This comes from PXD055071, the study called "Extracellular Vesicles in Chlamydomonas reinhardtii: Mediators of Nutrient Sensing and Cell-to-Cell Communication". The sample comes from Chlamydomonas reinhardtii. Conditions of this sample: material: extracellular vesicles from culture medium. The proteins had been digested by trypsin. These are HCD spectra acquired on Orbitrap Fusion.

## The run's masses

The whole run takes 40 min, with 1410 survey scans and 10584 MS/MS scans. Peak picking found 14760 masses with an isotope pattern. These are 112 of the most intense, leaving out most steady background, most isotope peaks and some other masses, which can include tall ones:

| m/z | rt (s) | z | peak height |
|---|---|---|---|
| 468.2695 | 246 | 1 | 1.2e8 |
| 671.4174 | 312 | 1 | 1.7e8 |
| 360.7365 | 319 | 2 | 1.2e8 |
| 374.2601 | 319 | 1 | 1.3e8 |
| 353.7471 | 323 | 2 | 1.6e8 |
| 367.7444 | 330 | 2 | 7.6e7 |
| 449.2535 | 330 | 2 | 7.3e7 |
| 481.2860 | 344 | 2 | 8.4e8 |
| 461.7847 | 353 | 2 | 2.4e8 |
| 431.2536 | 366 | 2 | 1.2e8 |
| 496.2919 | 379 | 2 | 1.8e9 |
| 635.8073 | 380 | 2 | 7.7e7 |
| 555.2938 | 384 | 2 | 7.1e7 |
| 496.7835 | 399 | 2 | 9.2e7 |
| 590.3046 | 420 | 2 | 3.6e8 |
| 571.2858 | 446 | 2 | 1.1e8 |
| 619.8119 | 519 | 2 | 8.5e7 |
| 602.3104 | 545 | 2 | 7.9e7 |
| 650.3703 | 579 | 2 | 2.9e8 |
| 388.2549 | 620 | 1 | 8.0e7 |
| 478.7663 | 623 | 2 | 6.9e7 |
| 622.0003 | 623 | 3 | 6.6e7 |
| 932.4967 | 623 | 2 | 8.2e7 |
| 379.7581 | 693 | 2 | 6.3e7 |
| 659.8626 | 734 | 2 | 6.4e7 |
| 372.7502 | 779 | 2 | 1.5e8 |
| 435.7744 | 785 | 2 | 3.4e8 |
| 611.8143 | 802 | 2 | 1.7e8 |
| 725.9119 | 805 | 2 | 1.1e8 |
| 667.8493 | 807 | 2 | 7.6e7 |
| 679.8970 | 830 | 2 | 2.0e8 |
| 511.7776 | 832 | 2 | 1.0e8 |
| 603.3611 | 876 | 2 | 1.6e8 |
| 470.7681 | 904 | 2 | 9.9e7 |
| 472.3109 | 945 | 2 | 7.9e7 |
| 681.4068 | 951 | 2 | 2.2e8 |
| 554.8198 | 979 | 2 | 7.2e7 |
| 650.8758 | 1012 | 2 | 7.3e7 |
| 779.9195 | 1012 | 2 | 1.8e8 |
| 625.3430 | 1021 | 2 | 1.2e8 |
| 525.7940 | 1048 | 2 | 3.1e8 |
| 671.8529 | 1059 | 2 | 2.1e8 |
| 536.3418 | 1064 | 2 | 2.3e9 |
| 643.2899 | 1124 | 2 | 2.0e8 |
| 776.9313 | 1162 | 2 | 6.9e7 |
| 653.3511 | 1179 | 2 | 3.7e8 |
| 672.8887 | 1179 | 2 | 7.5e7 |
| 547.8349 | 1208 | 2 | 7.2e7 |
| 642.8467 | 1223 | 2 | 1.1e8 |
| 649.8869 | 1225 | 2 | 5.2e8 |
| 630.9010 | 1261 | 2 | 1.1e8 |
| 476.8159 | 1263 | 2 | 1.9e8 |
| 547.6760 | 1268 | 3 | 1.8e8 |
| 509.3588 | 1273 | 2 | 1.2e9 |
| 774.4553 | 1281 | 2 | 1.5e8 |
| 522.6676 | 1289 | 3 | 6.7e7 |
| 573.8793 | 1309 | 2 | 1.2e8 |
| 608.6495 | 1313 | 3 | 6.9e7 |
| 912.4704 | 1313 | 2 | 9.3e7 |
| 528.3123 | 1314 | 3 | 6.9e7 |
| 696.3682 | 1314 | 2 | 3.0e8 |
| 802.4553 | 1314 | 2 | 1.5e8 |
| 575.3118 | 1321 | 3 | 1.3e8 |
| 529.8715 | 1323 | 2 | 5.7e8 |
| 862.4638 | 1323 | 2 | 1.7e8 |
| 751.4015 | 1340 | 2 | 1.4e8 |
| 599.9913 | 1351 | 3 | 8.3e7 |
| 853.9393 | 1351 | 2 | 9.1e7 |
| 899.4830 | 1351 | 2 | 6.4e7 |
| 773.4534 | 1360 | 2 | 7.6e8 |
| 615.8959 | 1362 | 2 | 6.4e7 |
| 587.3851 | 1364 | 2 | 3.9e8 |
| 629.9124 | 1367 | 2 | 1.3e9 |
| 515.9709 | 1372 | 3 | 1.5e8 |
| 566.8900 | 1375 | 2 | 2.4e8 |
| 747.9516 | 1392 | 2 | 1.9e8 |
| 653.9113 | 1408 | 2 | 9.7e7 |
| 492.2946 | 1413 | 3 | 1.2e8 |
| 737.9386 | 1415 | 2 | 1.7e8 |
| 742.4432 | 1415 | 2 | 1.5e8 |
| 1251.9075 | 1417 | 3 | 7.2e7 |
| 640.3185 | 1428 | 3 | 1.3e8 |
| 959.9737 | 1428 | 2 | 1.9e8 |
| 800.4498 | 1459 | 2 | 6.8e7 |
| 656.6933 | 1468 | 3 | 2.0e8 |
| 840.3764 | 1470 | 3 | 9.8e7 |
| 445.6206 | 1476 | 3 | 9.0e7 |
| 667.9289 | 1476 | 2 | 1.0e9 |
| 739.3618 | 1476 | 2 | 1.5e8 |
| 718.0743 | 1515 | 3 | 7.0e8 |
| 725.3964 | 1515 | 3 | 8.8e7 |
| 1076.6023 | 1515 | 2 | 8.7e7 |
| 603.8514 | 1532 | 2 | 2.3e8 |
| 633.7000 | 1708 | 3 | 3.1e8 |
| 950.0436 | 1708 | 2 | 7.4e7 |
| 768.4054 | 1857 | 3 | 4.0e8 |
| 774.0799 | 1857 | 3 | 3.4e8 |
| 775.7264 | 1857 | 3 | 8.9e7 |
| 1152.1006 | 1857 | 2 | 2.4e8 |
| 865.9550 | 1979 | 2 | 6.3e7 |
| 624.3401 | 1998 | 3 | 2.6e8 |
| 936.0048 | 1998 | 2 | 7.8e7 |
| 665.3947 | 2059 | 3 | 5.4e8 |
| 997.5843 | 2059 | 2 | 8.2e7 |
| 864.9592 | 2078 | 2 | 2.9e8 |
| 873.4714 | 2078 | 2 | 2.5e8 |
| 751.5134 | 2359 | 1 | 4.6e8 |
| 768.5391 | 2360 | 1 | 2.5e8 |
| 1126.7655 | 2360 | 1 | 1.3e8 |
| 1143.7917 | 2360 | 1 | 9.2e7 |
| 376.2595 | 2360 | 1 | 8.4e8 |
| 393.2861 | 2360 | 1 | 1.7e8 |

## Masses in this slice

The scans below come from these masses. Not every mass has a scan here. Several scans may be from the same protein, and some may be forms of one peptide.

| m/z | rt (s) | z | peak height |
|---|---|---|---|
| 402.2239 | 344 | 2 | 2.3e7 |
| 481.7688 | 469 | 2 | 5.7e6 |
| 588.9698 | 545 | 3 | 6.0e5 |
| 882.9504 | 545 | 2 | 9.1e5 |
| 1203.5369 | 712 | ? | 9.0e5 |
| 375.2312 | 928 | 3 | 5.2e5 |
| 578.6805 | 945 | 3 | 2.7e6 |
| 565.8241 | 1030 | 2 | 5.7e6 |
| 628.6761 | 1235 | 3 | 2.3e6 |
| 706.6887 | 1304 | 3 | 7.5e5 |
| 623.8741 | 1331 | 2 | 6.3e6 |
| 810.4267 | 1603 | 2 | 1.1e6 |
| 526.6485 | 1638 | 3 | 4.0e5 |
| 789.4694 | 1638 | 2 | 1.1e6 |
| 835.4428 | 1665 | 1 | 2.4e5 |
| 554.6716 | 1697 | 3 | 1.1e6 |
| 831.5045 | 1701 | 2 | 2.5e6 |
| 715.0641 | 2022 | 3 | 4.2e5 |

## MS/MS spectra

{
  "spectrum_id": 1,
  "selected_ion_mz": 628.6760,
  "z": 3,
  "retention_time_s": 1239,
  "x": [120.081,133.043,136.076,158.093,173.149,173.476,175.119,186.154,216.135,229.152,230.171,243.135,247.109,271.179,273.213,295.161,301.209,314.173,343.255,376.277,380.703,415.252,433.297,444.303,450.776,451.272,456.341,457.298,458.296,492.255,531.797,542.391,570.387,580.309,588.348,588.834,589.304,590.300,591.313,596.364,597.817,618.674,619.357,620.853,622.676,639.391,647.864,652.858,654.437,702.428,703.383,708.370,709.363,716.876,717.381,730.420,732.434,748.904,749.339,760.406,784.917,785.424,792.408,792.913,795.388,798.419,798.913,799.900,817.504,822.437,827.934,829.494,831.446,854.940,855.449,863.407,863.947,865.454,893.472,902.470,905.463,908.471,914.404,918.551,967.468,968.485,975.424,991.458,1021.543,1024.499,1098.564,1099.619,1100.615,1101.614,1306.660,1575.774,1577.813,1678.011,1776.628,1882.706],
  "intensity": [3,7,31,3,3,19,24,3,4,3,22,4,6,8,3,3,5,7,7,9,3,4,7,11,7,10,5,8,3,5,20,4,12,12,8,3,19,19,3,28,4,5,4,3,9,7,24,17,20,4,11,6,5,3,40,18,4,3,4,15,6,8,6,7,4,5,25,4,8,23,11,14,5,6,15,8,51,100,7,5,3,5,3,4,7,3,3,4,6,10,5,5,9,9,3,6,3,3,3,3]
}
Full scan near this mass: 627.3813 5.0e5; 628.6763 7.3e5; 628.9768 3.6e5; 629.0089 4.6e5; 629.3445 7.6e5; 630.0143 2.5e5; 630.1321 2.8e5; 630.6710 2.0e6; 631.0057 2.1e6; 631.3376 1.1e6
Assignment: [TMT6plex]-ASSDK[TMT6plex]DLEEYIR
Reliability: near certain, 99%
Source protein: Fatty acid photodecarboxylase, chloroplastic (FAP, A8JHB7)
Peak annotations:
* 175.12 = y1
* 451.27 = y3
* 580.31 = y4
* 822.44 = y6
* 647.86 = y8++
* 748.90 = y10++
* 792.41 = y11++
* 301.21 = b1
* 590.30 = b4
* 531.80 = b6++
* 652.86 = b8++
* 717.38 = b9++
* 798.91 = b10++
* 855.45 = b11++
* 158.09 = y1-NH3
* 271.18 = y2-NH3
* 708.37 = b9-H2O++
* 273.21 = a1
* 622.68 = prec-H2O+++
* 136.08 = Y immonium
* 230.17 = intact tag
* 792.91 = y11++ 13C

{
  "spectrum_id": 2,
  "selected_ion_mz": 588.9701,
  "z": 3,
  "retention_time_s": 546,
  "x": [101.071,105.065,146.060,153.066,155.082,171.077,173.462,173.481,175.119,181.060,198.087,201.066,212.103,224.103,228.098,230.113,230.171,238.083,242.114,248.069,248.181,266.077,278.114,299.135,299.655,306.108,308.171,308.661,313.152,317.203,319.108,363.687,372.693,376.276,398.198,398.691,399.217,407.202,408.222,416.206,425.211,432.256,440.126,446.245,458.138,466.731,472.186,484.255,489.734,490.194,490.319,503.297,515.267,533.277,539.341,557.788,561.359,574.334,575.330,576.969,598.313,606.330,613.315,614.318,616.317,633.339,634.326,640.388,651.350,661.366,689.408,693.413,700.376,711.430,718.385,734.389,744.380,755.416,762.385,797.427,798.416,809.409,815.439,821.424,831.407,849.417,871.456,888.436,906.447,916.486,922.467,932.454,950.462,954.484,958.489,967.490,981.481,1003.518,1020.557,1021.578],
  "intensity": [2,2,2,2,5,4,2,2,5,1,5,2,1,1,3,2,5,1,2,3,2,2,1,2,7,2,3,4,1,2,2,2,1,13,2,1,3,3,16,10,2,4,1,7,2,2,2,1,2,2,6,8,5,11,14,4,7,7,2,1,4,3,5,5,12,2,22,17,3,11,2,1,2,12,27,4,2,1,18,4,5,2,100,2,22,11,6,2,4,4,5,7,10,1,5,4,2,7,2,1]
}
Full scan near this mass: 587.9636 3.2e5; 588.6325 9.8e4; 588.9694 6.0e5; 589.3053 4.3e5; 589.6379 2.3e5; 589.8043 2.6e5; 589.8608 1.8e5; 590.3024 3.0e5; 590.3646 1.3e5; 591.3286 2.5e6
Assignment: [TMT6plex]-SESTQSTPGSAASGIR
Reliability: near certain, 99%
Source protein: Serine/threonine-protein phosphatase (CHLRE_01g050850v5, A0A2K3E839)
Peak annotations:
* 175.12 = y1
* 432.26 = y4
* 503.30 = y5
* 574.33 = y6
* 661.37 = y7
* 718.39 = y8
* 815.44 = y9
* 408.22 = y9++
* 916.49 = y10
* 1003.52 = y11
* 317.20 = b1
* 446.25 = b2
* 533.28 = b3
* 634.33 = b4
* 762.39 = b5
* 849.42 = b6
* 950.46 = b7
* 700.38 = y8-H2O
* 797.43 = y9-H2O
* 798.42 = y9-NH3
* 399.22 = y9-H2O++
* 515.27 = b3-H2O
* 616.32 = b4-H2O
* 744.38 = b5-H2O
* 831.41 = b6-H2O
* 932.45 = b7-H2O
* 606.33 = a4
* 734.39 = a5
* 821.42 = a6
* 922.47 = a7
* 155.08 = internal-PG
* 212.10 = internal-TQ-H2O
* 224.10 = internal-PGS-H2O
* 230.11 = internal-TQ
* 242.11 = internal-PGS
* 313.15 = internal-PGSA
* 101.07 = Q immonium
* 230.17 = intact tag

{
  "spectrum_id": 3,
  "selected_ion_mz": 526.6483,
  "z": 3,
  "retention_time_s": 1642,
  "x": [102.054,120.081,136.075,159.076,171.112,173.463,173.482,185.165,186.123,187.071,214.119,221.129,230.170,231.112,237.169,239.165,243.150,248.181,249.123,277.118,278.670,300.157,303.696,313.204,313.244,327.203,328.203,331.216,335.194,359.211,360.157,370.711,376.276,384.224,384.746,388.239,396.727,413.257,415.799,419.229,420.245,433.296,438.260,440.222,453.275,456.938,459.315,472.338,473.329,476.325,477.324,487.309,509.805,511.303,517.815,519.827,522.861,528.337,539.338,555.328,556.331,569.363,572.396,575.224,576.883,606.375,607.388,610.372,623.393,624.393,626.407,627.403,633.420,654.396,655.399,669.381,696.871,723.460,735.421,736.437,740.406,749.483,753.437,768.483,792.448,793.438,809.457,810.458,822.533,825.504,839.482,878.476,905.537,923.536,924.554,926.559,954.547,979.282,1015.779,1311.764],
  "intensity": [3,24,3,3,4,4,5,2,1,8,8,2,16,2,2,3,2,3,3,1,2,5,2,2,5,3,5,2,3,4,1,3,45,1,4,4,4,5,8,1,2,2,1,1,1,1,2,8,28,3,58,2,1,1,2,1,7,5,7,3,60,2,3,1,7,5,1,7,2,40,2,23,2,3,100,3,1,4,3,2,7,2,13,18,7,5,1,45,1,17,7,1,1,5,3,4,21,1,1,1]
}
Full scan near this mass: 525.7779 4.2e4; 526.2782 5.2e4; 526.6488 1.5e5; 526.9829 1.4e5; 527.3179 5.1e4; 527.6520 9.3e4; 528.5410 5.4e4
Assignment: [TMT6plex]-TGPAVLGEFTK[TMT6plex]
Reliability: near certain, 99%
Source protein: Glyoxal or galactose oxidase (CHLRE_16g657250v5, A0A2K3CTA9)
Peak annotations:
* 376.28 = y1
* 477.32 = y2
* 239.17 = y2++
* 624.39 = y3
* 753.44 = y4
* 810.46 = y5
* 923.54 = y6
* 331.22 = b1
* 388.24 = b2
* 556.33 = b4
* 655.40 = b5
* 768.48 = b6
* 825.50 = b7
* 954.55 = b8
* 459.32 = y2-H2O
* 303.70 = y3-H2O++
* 735.42 = y4-H2O
* 792.45 = y5-H2O
* 793.44 = y5-NH3
* 396.73 = y5-H2O++
* 905.54 = y6-H2O
* 528.34 = a4
* 627.40 = a5
* 159.08 = internal-GE-CO
* 171.11 = internal-AV
* 187.07 = internal-GE
* 221.13 = internal-FT-CO
* 231.11 = internal-FT-H2O
* 249.12 = internal-FT
* 277.12 = internal-EF
* 300.16 = internal-LGE
* 102.05 = E immonium
* 120.08 = F immonium
* 230.17 = intact tag

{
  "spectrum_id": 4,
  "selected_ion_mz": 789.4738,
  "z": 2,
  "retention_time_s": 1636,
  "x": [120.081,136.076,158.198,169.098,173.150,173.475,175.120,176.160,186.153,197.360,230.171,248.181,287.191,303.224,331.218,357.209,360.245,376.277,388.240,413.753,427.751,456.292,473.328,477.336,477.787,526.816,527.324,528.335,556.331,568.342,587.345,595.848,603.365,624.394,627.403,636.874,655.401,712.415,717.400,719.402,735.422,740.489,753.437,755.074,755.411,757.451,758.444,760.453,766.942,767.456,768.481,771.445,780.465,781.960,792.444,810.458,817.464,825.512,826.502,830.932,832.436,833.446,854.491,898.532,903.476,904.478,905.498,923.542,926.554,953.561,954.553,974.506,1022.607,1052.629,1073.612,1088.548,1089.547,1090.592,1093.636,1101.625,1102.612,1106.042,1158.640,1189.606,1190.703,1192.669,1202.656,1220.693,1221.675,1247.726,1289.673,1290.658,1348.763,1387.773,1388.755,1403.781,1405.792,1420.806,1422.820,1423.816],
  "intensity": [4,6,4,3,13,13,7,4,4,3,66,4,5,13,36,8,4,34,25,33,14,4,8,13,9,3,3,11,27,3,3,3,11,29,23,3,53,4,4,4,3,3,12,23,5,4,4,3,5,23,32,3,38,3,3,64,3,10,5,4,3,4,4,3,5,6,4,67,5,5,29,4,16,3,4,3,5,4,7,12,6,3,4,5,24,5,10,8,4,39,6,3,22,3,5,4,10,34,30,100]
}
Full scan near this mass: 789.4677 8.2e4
Same neutral mass as scan 3, at another charge and at about the same time. Shared peaks include that scan's b6, b7, b8, y1, y3, y4, y5 and y6.
Assignment: [TMT6plex]-TGPAVLGEFTK[TMT6plex]
Reliability: near certain, 99%
Source protein: Glyoxal or galactose oxidase (CHLRE_16g657250v5, A0A2K3CTA9)
Peak annotations:
* 376.28 = y1
* 624.39 = y3
* 753.44 = y4
* 810.46 = y5
* 923.54 = y6
* 1022.61 = y7
* 1093.64 = y8
* 1190.70 = y9
* 595.85 = y9++
* 1247.73 = y10
* 331.22 = b1
* 388.24 = b2
* 556.33 = b4
* 655.40 = b5
* 768.48 = b6
* 825.51 = b7
* 954.55 = b8
* 1101.63 = b9
* 1202.66 = b10
* 735.42 = y4-H2O
* 792.44 = y5-H2O
* 587.35 = y9-NH3++
* 303.22 = a1
* 360.25 = a2
* 528.34 = a4
* 627.40 = a5
* 740.49 = a6
* 926.55 = a8
* 780.47 = prec-H2O++
* 169.10 = internal-PA
* 120.08 = F immonium
* 230.17 = intact tag

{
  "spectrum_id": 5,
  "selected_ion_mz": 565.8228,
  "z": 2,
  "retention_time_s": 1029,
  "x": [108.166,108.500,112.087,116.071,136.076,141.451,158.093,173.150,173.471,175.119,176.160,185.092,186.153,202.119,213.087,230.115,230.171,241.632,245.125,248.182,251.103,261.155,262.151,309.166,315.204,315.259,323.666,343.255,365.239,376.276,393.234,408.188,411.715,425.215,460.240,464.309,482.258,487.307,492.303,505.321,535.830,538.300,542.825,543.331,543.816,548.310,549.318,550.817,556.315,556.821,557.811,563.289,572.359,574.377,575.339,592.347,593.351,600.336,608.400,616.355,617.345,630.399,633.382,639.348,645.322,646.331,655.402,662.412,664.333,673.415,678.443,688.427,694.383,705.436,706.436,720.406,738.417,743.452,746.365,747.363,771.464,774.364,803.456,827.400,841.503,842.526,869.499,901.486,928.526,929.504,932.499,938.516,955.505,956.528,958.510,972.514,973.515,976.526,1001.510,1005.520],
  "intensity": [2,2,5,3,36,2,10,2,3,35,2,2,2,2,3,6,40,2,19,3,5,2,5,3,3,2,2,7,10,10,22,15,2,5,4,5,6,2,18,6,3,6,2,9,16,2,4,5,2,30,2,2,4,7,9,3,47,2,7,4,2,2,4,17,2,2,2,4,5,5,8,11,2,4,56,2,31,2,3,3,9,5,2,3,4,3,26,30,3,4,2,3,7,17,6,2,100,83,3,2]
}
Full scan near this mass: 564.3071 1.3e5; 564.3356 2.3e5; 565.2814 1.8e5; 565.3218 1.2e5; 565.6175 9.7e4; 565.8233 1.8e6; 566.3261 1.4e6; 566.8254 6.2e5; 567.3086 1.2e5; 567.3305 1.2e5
Assignment: [TMT6plex]-YVTIYSR
Reliability: near certain, 99%
Source protein: 40S ribosomal protein S6 (CHLRE_09g400650v5, A8J1G8)
Peak annotations:
* 175.12 = y1
* 262.15 = y2
* 425.22 = y3
* 538.30 = y4
* 639.35 = y5
* 738.42 = y6
* 393.23 = b1
* 492.30 = b2
* 593.35 = b3
* 706.44 = b4
* 869.50 = b5
* 956.53 = b6
* 158.09 = y1-NH3
* 245.13 = y2-NH3
* 408.19 = y3-NH3
* 720.41 = y6-H2O
* 575.34 = b3-H2O
* 688.43 = b4-H2O
* 938.52 = b6-H2O
* 365.24 = a1
* 464.31 = a2
* 678.44 = a4
* 841.50 = a5
* 556.82 = prec-H2O++
* 251.10 = internal-YS
* 112.09 = R-NH3 immonium
* 136.08 = Y immonium
* 230.17 = intact tag

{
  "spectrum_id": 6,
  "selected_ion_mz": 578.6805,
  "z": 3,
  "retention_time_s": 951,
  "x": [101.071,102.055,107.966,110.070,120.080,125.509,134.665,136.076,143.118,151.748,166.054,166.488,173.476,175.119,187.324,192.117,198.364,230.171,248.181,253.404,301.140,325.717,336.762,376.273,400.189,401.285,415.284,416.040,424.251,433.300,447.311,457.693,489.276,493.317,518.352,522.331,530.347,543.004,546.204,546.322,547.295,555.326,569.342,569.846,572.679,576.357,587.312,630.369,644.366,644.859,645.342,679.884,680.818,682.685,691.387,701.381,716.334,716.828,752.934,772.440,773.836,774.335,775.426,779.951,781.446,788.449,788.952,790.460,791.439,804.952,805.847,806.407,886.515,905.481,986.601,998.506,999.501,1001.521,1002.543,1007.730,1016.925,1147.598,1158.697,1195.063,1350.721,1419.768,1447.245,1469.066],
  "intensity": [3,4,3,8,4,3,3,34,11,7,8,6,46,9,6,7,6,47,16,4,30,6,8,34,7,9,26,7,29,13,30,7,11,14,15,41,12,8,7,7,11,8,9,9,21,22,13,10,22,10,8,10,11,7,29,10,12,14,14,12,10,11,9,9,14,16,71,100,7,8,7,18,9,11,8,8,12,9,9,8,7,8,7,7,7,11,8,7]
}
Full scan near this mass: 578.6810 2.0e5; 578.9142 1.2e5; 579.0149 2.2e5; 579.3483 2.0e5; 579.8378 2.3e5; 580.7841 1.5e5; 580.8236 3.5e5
Assignment: [TMT6plex]-K[TMT6plex]LEVDDEAK[TMT6plex]
Reliability: near certain, 99%
Source protein: 40S ribosomal protein S6 (CHLRE_09g400650v5, A8J1G8)
Peak annotations:
* 376.27 = y1
* 447.31 = y2
* 576.36 = y3
* 691.39 = y4
* 806.41 = y5
* 905.48 = y6
* 1147.60 = y8
* 415.28 = b3++
* 522.33 = b5++
* 1158.70 = b6
* 644.37 = b7++
* 679.88 = b8++
* 572.68 = prec-H2O+++
* 102.06 = E immonium
* 230.17 = intact tag

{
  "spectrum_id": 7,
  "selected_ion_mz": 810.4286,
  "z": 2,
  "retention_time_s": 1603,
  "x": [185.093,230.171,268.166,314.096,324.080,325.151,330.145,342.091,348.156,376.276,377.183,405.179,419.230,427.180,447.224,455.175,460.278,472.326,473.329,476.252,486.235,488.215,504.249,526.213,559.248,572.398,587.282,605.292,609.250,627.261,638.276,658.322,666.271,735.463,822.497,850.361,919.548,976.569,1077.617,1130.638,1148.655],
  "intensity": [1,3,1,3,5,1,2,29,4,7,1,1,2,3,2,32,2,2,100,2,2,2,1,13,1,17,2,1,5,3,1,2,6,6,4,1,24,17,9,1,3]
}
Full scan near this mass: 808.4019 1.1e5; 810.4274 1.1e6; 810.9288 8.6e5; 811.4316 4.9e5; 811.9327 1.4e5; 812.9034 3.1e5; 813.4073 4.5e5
Assignment: unassigned

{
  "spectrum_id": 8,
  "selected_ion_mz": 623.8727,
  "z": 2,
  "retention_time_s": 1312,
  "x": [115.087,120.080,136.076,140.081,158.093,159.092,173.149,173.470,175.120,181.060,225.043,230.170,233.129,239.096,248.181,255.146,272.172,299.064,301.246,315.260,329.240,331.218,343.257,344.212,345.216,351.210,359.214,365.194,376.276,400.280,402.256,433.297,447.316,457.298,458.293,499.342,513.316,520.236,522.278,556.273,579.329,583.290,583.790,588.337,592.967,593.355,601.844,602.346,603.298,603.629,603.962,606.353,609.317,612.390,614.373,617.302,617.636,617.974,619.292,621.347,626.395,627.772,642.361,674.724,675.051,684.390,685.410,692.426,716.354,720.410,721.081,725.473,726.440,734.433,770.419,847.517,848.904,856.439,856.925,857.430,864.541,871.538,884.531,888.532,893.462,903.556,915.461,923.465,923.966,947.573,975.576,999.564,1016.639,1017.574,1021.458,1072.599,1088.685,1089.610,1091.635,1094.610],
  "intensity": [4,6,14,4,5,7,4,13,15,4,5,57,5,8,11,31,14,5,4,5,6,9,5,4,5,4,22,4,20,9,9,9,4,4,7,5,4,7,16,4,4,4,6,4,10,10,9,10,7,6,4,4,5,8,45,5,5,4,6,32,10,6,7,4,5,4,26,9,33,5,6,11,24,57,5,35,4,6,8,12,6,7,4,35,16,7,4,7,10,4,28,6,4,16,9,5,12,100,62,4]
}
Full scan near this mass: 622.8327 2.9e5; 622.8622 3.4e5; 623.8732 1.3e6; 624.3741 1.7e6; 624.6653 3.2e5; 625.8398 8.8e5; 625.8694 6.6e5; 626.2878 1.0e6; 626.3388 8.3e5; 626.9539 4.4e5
Assignment: [TMT6plex]-EYVLLQPR
Reliability: near certain, 99%
Source protein: ARID domain-containing protein (CHLRE_12g508050v5, A0A2K3D2T6)
Peak annotations:
* 175.12 = y1
* 272.17 = y2
* 513.32 = y4
* 626.40 = y5
* 725.47 = y6
* 888.53 = y7
* 359.21 = b1
* 522.28 = b2
* 621.35 = b3
* 734.43 = b4
* 847.52 = b5
* 975.58 = b6
* 158.09 = y1-NH3
* 255.15 = y2-NH3
* 331.22 = a1
* 593.36 = a3
* 136.08 = Y immonium
* 230.17 = intact tag

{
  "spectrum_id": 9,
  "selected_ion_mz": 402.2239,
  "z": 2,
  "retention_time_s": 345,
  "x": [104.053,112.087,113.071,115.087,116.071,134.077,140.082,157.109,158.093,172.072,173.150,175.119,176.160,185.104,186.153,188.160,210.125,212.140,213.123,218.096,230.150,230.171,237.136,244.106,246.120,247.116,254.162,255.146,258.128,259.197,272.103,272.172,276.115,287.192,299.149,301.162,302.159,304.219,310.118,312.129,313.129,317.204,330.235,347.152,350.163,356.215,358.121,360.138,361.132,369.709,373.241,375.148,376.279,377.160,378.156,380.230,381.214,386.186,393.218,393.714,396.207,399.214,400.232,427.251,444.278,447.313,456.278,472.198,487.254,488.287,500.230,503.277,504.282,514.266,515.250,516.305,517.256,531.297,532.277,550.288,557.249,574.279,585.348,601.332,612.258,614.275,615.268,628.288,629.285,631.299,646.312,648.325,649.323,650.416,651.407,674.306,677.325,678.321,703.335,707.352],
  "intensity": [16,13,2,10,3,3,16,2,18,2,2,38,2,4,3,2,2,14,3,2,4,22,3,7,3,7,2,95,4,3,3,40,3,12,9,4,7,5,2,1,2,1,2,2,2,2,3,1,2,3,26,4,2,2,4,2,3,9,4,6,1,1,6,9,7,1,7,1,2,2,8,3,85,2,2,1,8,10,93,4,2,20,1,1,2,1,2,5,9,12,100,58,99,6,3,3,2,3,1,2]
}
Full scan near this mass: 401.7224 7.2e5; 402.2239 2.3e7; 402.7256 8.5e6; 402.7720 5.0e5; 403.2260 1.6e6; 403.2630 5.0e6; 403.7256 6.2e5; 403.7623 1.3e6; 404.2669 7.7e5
Assignment: no confident match

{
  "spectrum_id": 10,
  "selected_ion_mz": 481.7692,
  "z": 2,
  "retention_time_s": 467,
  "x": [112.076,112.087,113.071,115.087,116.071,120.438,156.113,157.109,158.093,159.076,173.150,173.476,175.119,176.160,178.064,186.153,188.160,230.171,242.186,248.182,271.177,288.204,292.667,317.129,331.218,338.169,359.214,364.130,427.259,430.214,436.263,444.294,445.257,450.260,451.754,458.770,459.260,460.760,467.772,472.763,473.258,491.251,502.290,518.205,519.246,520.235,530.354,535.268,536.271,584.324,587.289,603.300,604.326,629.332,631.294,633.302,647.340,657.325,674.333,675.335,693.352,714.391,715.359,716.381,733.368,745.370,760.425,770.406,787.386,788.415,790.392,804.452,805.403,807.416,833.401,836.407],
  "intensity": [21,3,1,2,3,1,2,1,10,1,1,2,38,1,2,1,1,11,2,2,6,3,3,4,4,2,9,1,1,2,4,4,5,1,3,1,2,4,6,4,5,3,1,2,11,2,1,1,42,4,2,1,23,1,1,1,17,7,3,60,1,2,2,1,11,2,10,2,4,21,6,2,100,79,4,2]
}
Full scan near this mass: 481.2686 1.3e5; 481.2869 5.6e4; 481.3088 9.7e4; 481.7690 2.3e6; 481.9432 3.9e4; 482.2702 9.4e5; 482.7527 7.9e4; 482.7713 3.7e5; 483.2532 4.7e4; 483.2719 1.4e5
Assignment: none found

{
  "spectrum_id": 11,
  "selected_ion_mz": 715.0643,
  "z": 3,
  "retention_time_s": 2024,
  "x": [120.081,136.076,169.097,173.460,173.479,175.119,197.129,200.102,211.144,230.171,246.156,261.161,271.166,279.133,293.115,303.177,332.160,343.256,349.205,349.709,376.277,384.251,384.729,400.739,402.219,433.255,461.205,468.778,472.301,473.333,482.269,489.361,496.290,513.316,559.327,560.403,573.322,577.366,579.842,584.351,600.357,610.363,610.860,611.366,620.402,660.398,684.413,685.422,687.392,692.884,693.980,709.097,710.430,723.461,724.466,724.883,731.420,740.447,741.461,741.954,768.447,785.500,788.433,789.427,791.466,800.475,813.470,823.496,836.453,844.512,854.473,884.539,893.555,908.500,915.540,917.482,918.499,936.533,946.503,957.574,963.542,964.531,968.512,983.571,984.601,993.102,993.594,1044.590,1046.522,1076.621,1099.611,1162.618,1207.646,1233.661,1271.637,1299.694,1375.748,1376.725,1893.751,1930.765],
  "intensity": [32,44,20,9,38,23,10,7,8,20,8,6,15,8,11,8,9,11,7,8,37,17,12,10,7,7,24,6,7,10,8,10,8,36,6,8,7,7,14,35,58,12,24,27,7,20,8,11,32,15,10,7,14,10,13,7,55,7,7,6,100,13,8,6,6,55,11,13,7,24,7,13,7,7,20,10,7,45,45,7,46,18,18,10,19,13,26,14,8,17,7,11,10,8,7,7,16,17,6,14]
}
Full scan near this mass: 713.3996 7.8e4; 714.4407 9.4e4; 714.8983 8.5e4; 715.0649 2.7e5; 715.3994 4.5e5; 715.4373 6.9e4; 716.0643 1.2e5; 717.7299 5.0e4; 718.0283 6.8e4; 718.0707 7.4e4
Assignment: [TMT6plex]-LEQPAPAYEALFAPIQR
Reliability: near certain, 99%
Source protein: ARID domain-containing protein (CHLRE_12g508050v5, A0A2K3D2T6)
Peak annotations:
* 175.12 = y1
* 303.18 = y2
* 513.32 = y4
* 584.35 = y5
* 731.42 = y6
* 844.51 = y7
* 915.54 = y8
* 1044.59 = y9
* 1207.65 = y10
* 1375.75 = y12
* 836.45 = y15++
* 343.26 = b1
* 472.30 = b2
* 600.36 = b3
* 768.45 = b5
* 936.53 = b7
* 1099.61 = b8
* 1299.69 = b10
* 496.29 = y4-NH3
* 740.45 = a5
* 332.16 = internal-PAY
* 461.21 = internal-PAYE
* 120.08 = F immonium
* 136.08 = Y immonium
* 230.17 = intact tag

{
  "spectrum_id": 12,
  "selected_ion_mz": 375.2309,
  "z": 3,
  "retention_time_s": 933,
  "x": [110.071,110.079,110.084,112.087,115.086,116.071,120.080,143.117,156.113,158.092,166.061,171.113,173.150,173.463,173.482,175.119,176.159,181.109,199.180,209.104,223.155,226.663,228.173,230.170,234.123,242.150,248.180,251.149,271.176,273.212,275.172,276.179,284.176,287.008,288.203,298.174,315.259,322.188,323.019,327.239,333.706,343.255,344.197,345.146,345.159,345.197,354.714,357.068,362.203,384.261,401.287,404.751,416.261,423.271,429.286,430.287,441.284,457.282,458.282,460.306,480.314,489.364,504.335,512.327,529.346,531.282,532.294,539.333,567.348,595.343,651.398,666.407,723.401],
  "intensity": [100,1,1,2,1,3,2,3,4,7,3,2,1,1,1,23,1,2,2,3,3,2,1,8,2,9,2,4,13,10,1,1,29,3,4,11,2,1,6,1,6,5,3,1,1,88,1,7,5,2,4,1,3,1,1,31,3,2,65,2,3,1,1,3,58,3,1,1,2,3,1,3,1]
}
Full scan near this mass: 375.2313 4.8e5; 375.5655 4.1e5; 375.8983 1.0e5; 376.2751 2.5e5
Assignment: [TMT6plex]-DLHAGLLR
Reliability: near certain, 98%
Source protein: ARID domain-containing protein (CHLRE_12g508050v5, A0A2K3D2T6)
Peak annotations:
* 175.12 = y1
* 288.20 = y2
* 401.29 = y3
* 529.35 = y5
* 666.41 = y6
* 333.71 = y6++
* 345.20 = b1
* 458.28 = b2
* 595.34 = b3
* 298.17 = b3++
* 723.40 = b5
* 362.20 = b5++
* 158.09 = y1-NH3
* 271.18 = y2-NH3
* 384.26 = y3-NH3
* 441.28 = y4-NH3
* 430.29 = a2
* 567.35 = a3
* 143.12 = internal-GL-CO
* 171.11 = internal-GL
* 181.11 = internal-HA-CO
* 209.10 = internal-HA
* 223.16 = internal-LH-CO
* 242.15 = internal-AGL
* 251.15 = internal-LH
* 322.19 = internal-LHA
* 110.07 = H immonium
* 112.09 = R-NH3 immonium
* 230.17 = intact tag

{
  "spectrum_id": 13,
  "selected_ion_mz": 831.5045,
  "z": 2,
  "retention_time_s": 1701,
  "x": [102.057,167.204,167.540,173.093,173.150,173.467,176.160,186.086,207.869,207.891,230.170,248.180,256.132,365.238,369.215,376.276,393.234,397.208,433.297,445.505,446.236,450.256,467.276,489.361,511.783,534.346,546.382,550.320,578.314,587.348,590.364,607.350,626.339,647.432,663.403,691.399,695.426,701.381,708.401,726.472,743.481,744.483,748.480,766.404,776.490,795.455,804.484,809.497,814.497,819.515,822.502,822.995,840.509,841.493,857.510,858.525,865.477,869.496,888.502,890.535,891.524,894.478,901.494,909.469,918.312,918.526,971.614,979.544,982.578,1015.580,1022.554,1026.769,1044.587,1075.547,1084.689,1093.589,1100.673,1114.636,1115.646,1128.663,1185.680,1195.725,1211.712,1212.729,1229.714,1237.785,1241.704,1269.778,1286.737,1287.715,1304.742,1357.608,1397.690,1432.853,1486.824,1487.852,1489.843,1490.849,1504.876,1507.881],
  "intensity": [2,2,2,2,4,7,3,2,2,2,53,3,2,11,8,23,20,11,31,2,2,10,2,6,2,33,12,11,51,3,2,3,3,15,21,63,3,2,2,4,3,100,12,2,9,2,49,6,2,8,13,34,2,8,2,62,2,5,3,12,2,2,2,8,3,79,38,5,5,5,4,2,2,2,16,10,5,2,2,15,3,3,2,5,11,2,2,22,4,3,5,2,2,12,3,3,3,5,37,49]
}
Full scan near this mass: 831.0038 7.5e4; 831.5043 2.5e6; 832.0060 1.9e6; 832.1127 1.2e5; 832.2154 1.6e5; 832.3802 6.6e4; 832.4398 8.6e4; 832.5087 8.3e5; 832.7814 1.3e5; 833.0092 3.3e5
Assignment: [TMT6plex]-YGQIINPLTGK[TMT6plex]
Reliability: near certain, 99%
Source protein: Glyoxal or galactose oxidase (CHLRE_16g657250v5, A0A2K3CTA9)
Peak annotations:
* 376.28 = y1
* 433.30 = y2
* 534.35 = y3
* 647.43 = y4
* 744.48 = y5
* 858.53 = y6
* 971.61 = y7
* 1084.69 = y8
* 1269.78 = y10
* 393.23 = b1
* 450.26 = b2
* 578.31 = b3
* 691.40 = b4
* 804.48 = b5
* 918.53 = b6
* 1015.58 = b7
* 1128.66 = b8
* 1229.71 = b9
* 1286.74 = b10
* 726.47 = y5-H2O
* 840.51 = y6-H2O
* 841.49 = y6-NH3
* 1195.73 = y9-NH3
* 901.49 = b6-NH3
* 365.24 = a1
* 550.32 = a3
* 663.40 = a4
* 776.49 = a5
* 890.54 = a6
* 1100.67 = a8
* 822.50 = prec-H2O++
* 823.00 = prec-NH3++
* 186.09 = internal-GQ
* 369.22 = internal-PLTG
* 230.17 = intact tag

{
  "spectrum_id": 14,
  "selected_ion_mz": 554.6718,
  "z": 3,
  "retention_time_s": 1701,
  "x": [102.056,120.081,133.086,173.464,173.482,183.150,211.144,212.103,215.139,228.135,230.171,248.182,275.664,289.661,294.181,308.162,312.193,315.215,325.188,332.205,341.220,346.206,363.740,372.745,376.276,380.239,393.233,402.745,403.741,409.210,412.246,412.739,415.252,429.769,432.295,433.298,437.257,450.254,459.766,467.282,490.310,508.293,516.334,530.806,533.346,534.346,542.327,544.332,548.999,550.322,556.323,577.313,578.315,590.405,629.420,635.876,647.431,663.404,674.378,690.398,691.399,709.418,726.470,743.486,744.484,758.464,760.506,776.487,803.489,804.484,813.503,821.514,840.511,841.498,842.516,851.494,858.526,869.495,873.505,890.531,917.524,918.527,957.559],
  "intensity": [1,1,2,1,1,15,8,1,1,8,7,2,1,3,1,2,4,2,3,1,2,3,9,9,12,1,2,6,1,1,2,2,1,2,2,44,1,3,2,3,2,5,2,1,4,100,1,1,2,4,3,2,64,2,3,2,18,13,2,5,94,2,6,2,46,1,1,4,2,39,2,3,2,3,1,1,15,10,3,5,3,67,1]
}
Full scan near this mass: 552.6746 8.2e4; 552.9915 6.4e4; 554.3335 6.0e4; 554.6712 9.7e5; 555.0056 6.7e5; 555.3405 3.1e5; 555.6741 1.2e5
Same neutral mass as scan 13, at another charge and at about the same time. The peaks in common include scan 13's b5, b6, y1, y2, y3, y4, y5 and y6.
Assignment: [TMT6plex]-YGQIINPLTGK[TMT6plex]
Reliability: near certain, 99%
Source protein: Glyoxal or galactose oxidase (CHLRE_16g657250v5, A0A2K3CTA9)
Peak annotations:
* 376.28 = y1
* 433.30 = y2
* 534.35 = y3
* 647.43 = y4
* 744.48 = y5
* 372.75 = y5++
* 858.53 = y6
* 429.77 = y6++
* 393.23 = b1
* 450.25 = b2
* 578.32 = b3
* 691.40 = b4
* 804.48 = b5
* 918.53 = b6
* 516.33 = y3-H2O
* 629.42 = y4-H2O
* 315.22 = y4-H2O++
* 726.47 = y5-H2O
* 363.74 = y5-H2O++
* 840.51 = y6-H2O
* 841.50 = y6-NH3
* 674.38 = b4-NH3
* 550.32 = a3
* 663.40 = a4
* 776.49 = a5
* 890.53 = a6
* 549.00 = prec-NH3+++
* 183.15 = internal-PL-CO
* 211.14 = internal-PL
* 212.10 = internal-NP
* 215.14 = internal-LT
* 228.14 = internal-IN
* 294.18 = internal-PLT-H2O
* 312.19 = internal-PLT
* 325.19 = internal-INP
* 341.22 = internal-IIN
* 230.17 = intact tag

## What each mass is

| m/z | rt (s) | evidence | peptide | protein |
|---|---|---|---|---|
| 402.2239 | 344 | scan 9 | unlabelled | - |
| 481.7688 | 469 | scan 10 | unlabelled | - |
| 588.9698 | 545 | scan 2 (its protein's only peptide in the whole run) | [TMT6plex]-SESTQSTPGSAASGIR | Serine/threonine-protein phosphatase (A0A2K3E839) (rests on one peptide) |
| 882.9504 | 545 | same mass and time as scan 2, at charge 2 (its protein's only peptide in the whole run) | [TMT6plex]-SESTQSTPGSAASGIR | Serine/threonine-protein phosphatase (A0A2K3E839) (rests on one peptide) |
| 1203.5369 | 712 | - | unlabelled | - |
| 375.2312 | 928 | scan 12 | [TMT6plex]-DLHAGLLR | ARID domain-containing protein (A0A2K3D2T6) |
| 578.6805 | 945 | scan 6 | [TMT6plex]-K[TMT6plex]LEVDDEAK[TMT6plex] | 40S ribosomal protein S6 (A8J1G8) |
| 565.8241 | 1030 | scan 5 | [TMT6plex]-YVTIYSR | 40S ribosomal protein S6 (A8J1G8) |
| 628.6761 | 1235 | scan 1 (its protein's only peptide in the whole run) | [TMT6plex]-ASSDK[TMT6plex]DLEEYIR | FAP (rests on one peptide) |
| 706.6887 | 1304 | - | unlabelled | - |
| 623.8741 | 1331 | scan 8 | [TMT6plex]-EYVLLQPR | ARID domain-containing protein (A0A2K3D2T6) |
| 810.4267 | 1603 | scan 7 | unlabelled | - |
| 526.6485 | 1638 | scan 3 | [TMT6plex]-TGPAVLGEFTK[TMT6plex] | Glyoxal or galactose oxidase (A0A2K3CTA9) |
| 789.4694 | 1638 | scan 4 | [TMT6plex]-TGPAVLGEFTK[TMT6plex] | Glyoxal or galactose oxidase (A0A2K3CTA9) |
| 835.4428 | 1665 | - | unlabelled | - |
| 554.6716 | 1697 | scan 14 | [TMT6plex]-YGQIINPLTGK[TMT6plex] | Glyoxal or galactose oxidase (A0A2K3CTA9) |
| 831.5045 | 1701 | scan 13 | [TMT6plex]-YGQIINPLTGK[TMT6plex] | Glyoxal or galactose oxidase (A0A2K3CTA9) |
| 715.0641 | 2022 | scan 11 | [TMT6plex]-LEQPAPAYEALFAPIQR | ARID domain-containing protein (A0A2K3D2T6) |

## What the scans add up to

- Scans 3, 4, 13 and 14: 2 peptides of Glyoxal or galactose oxidase (CHLRE_16g657250v5, A0A2K3CTA9). These scans cover residues 26-36 and 228-238 of its 562 residues.
- Scans 5 and 6: 2 peptides of 40S ribosomal protein S6 (CHLRE_09g400650v5, A8J1G8). These scans cover residues 15-23 and 158-164 of its 248 residues.
- Scans 8, 11 and 12: 3 peptides of ARID domain-containing protein (CHLRE_12g508050v5, A0A2K3D2T6). These scans cover residues 106-122, 493-500 and 559-566 of its 1663 residues.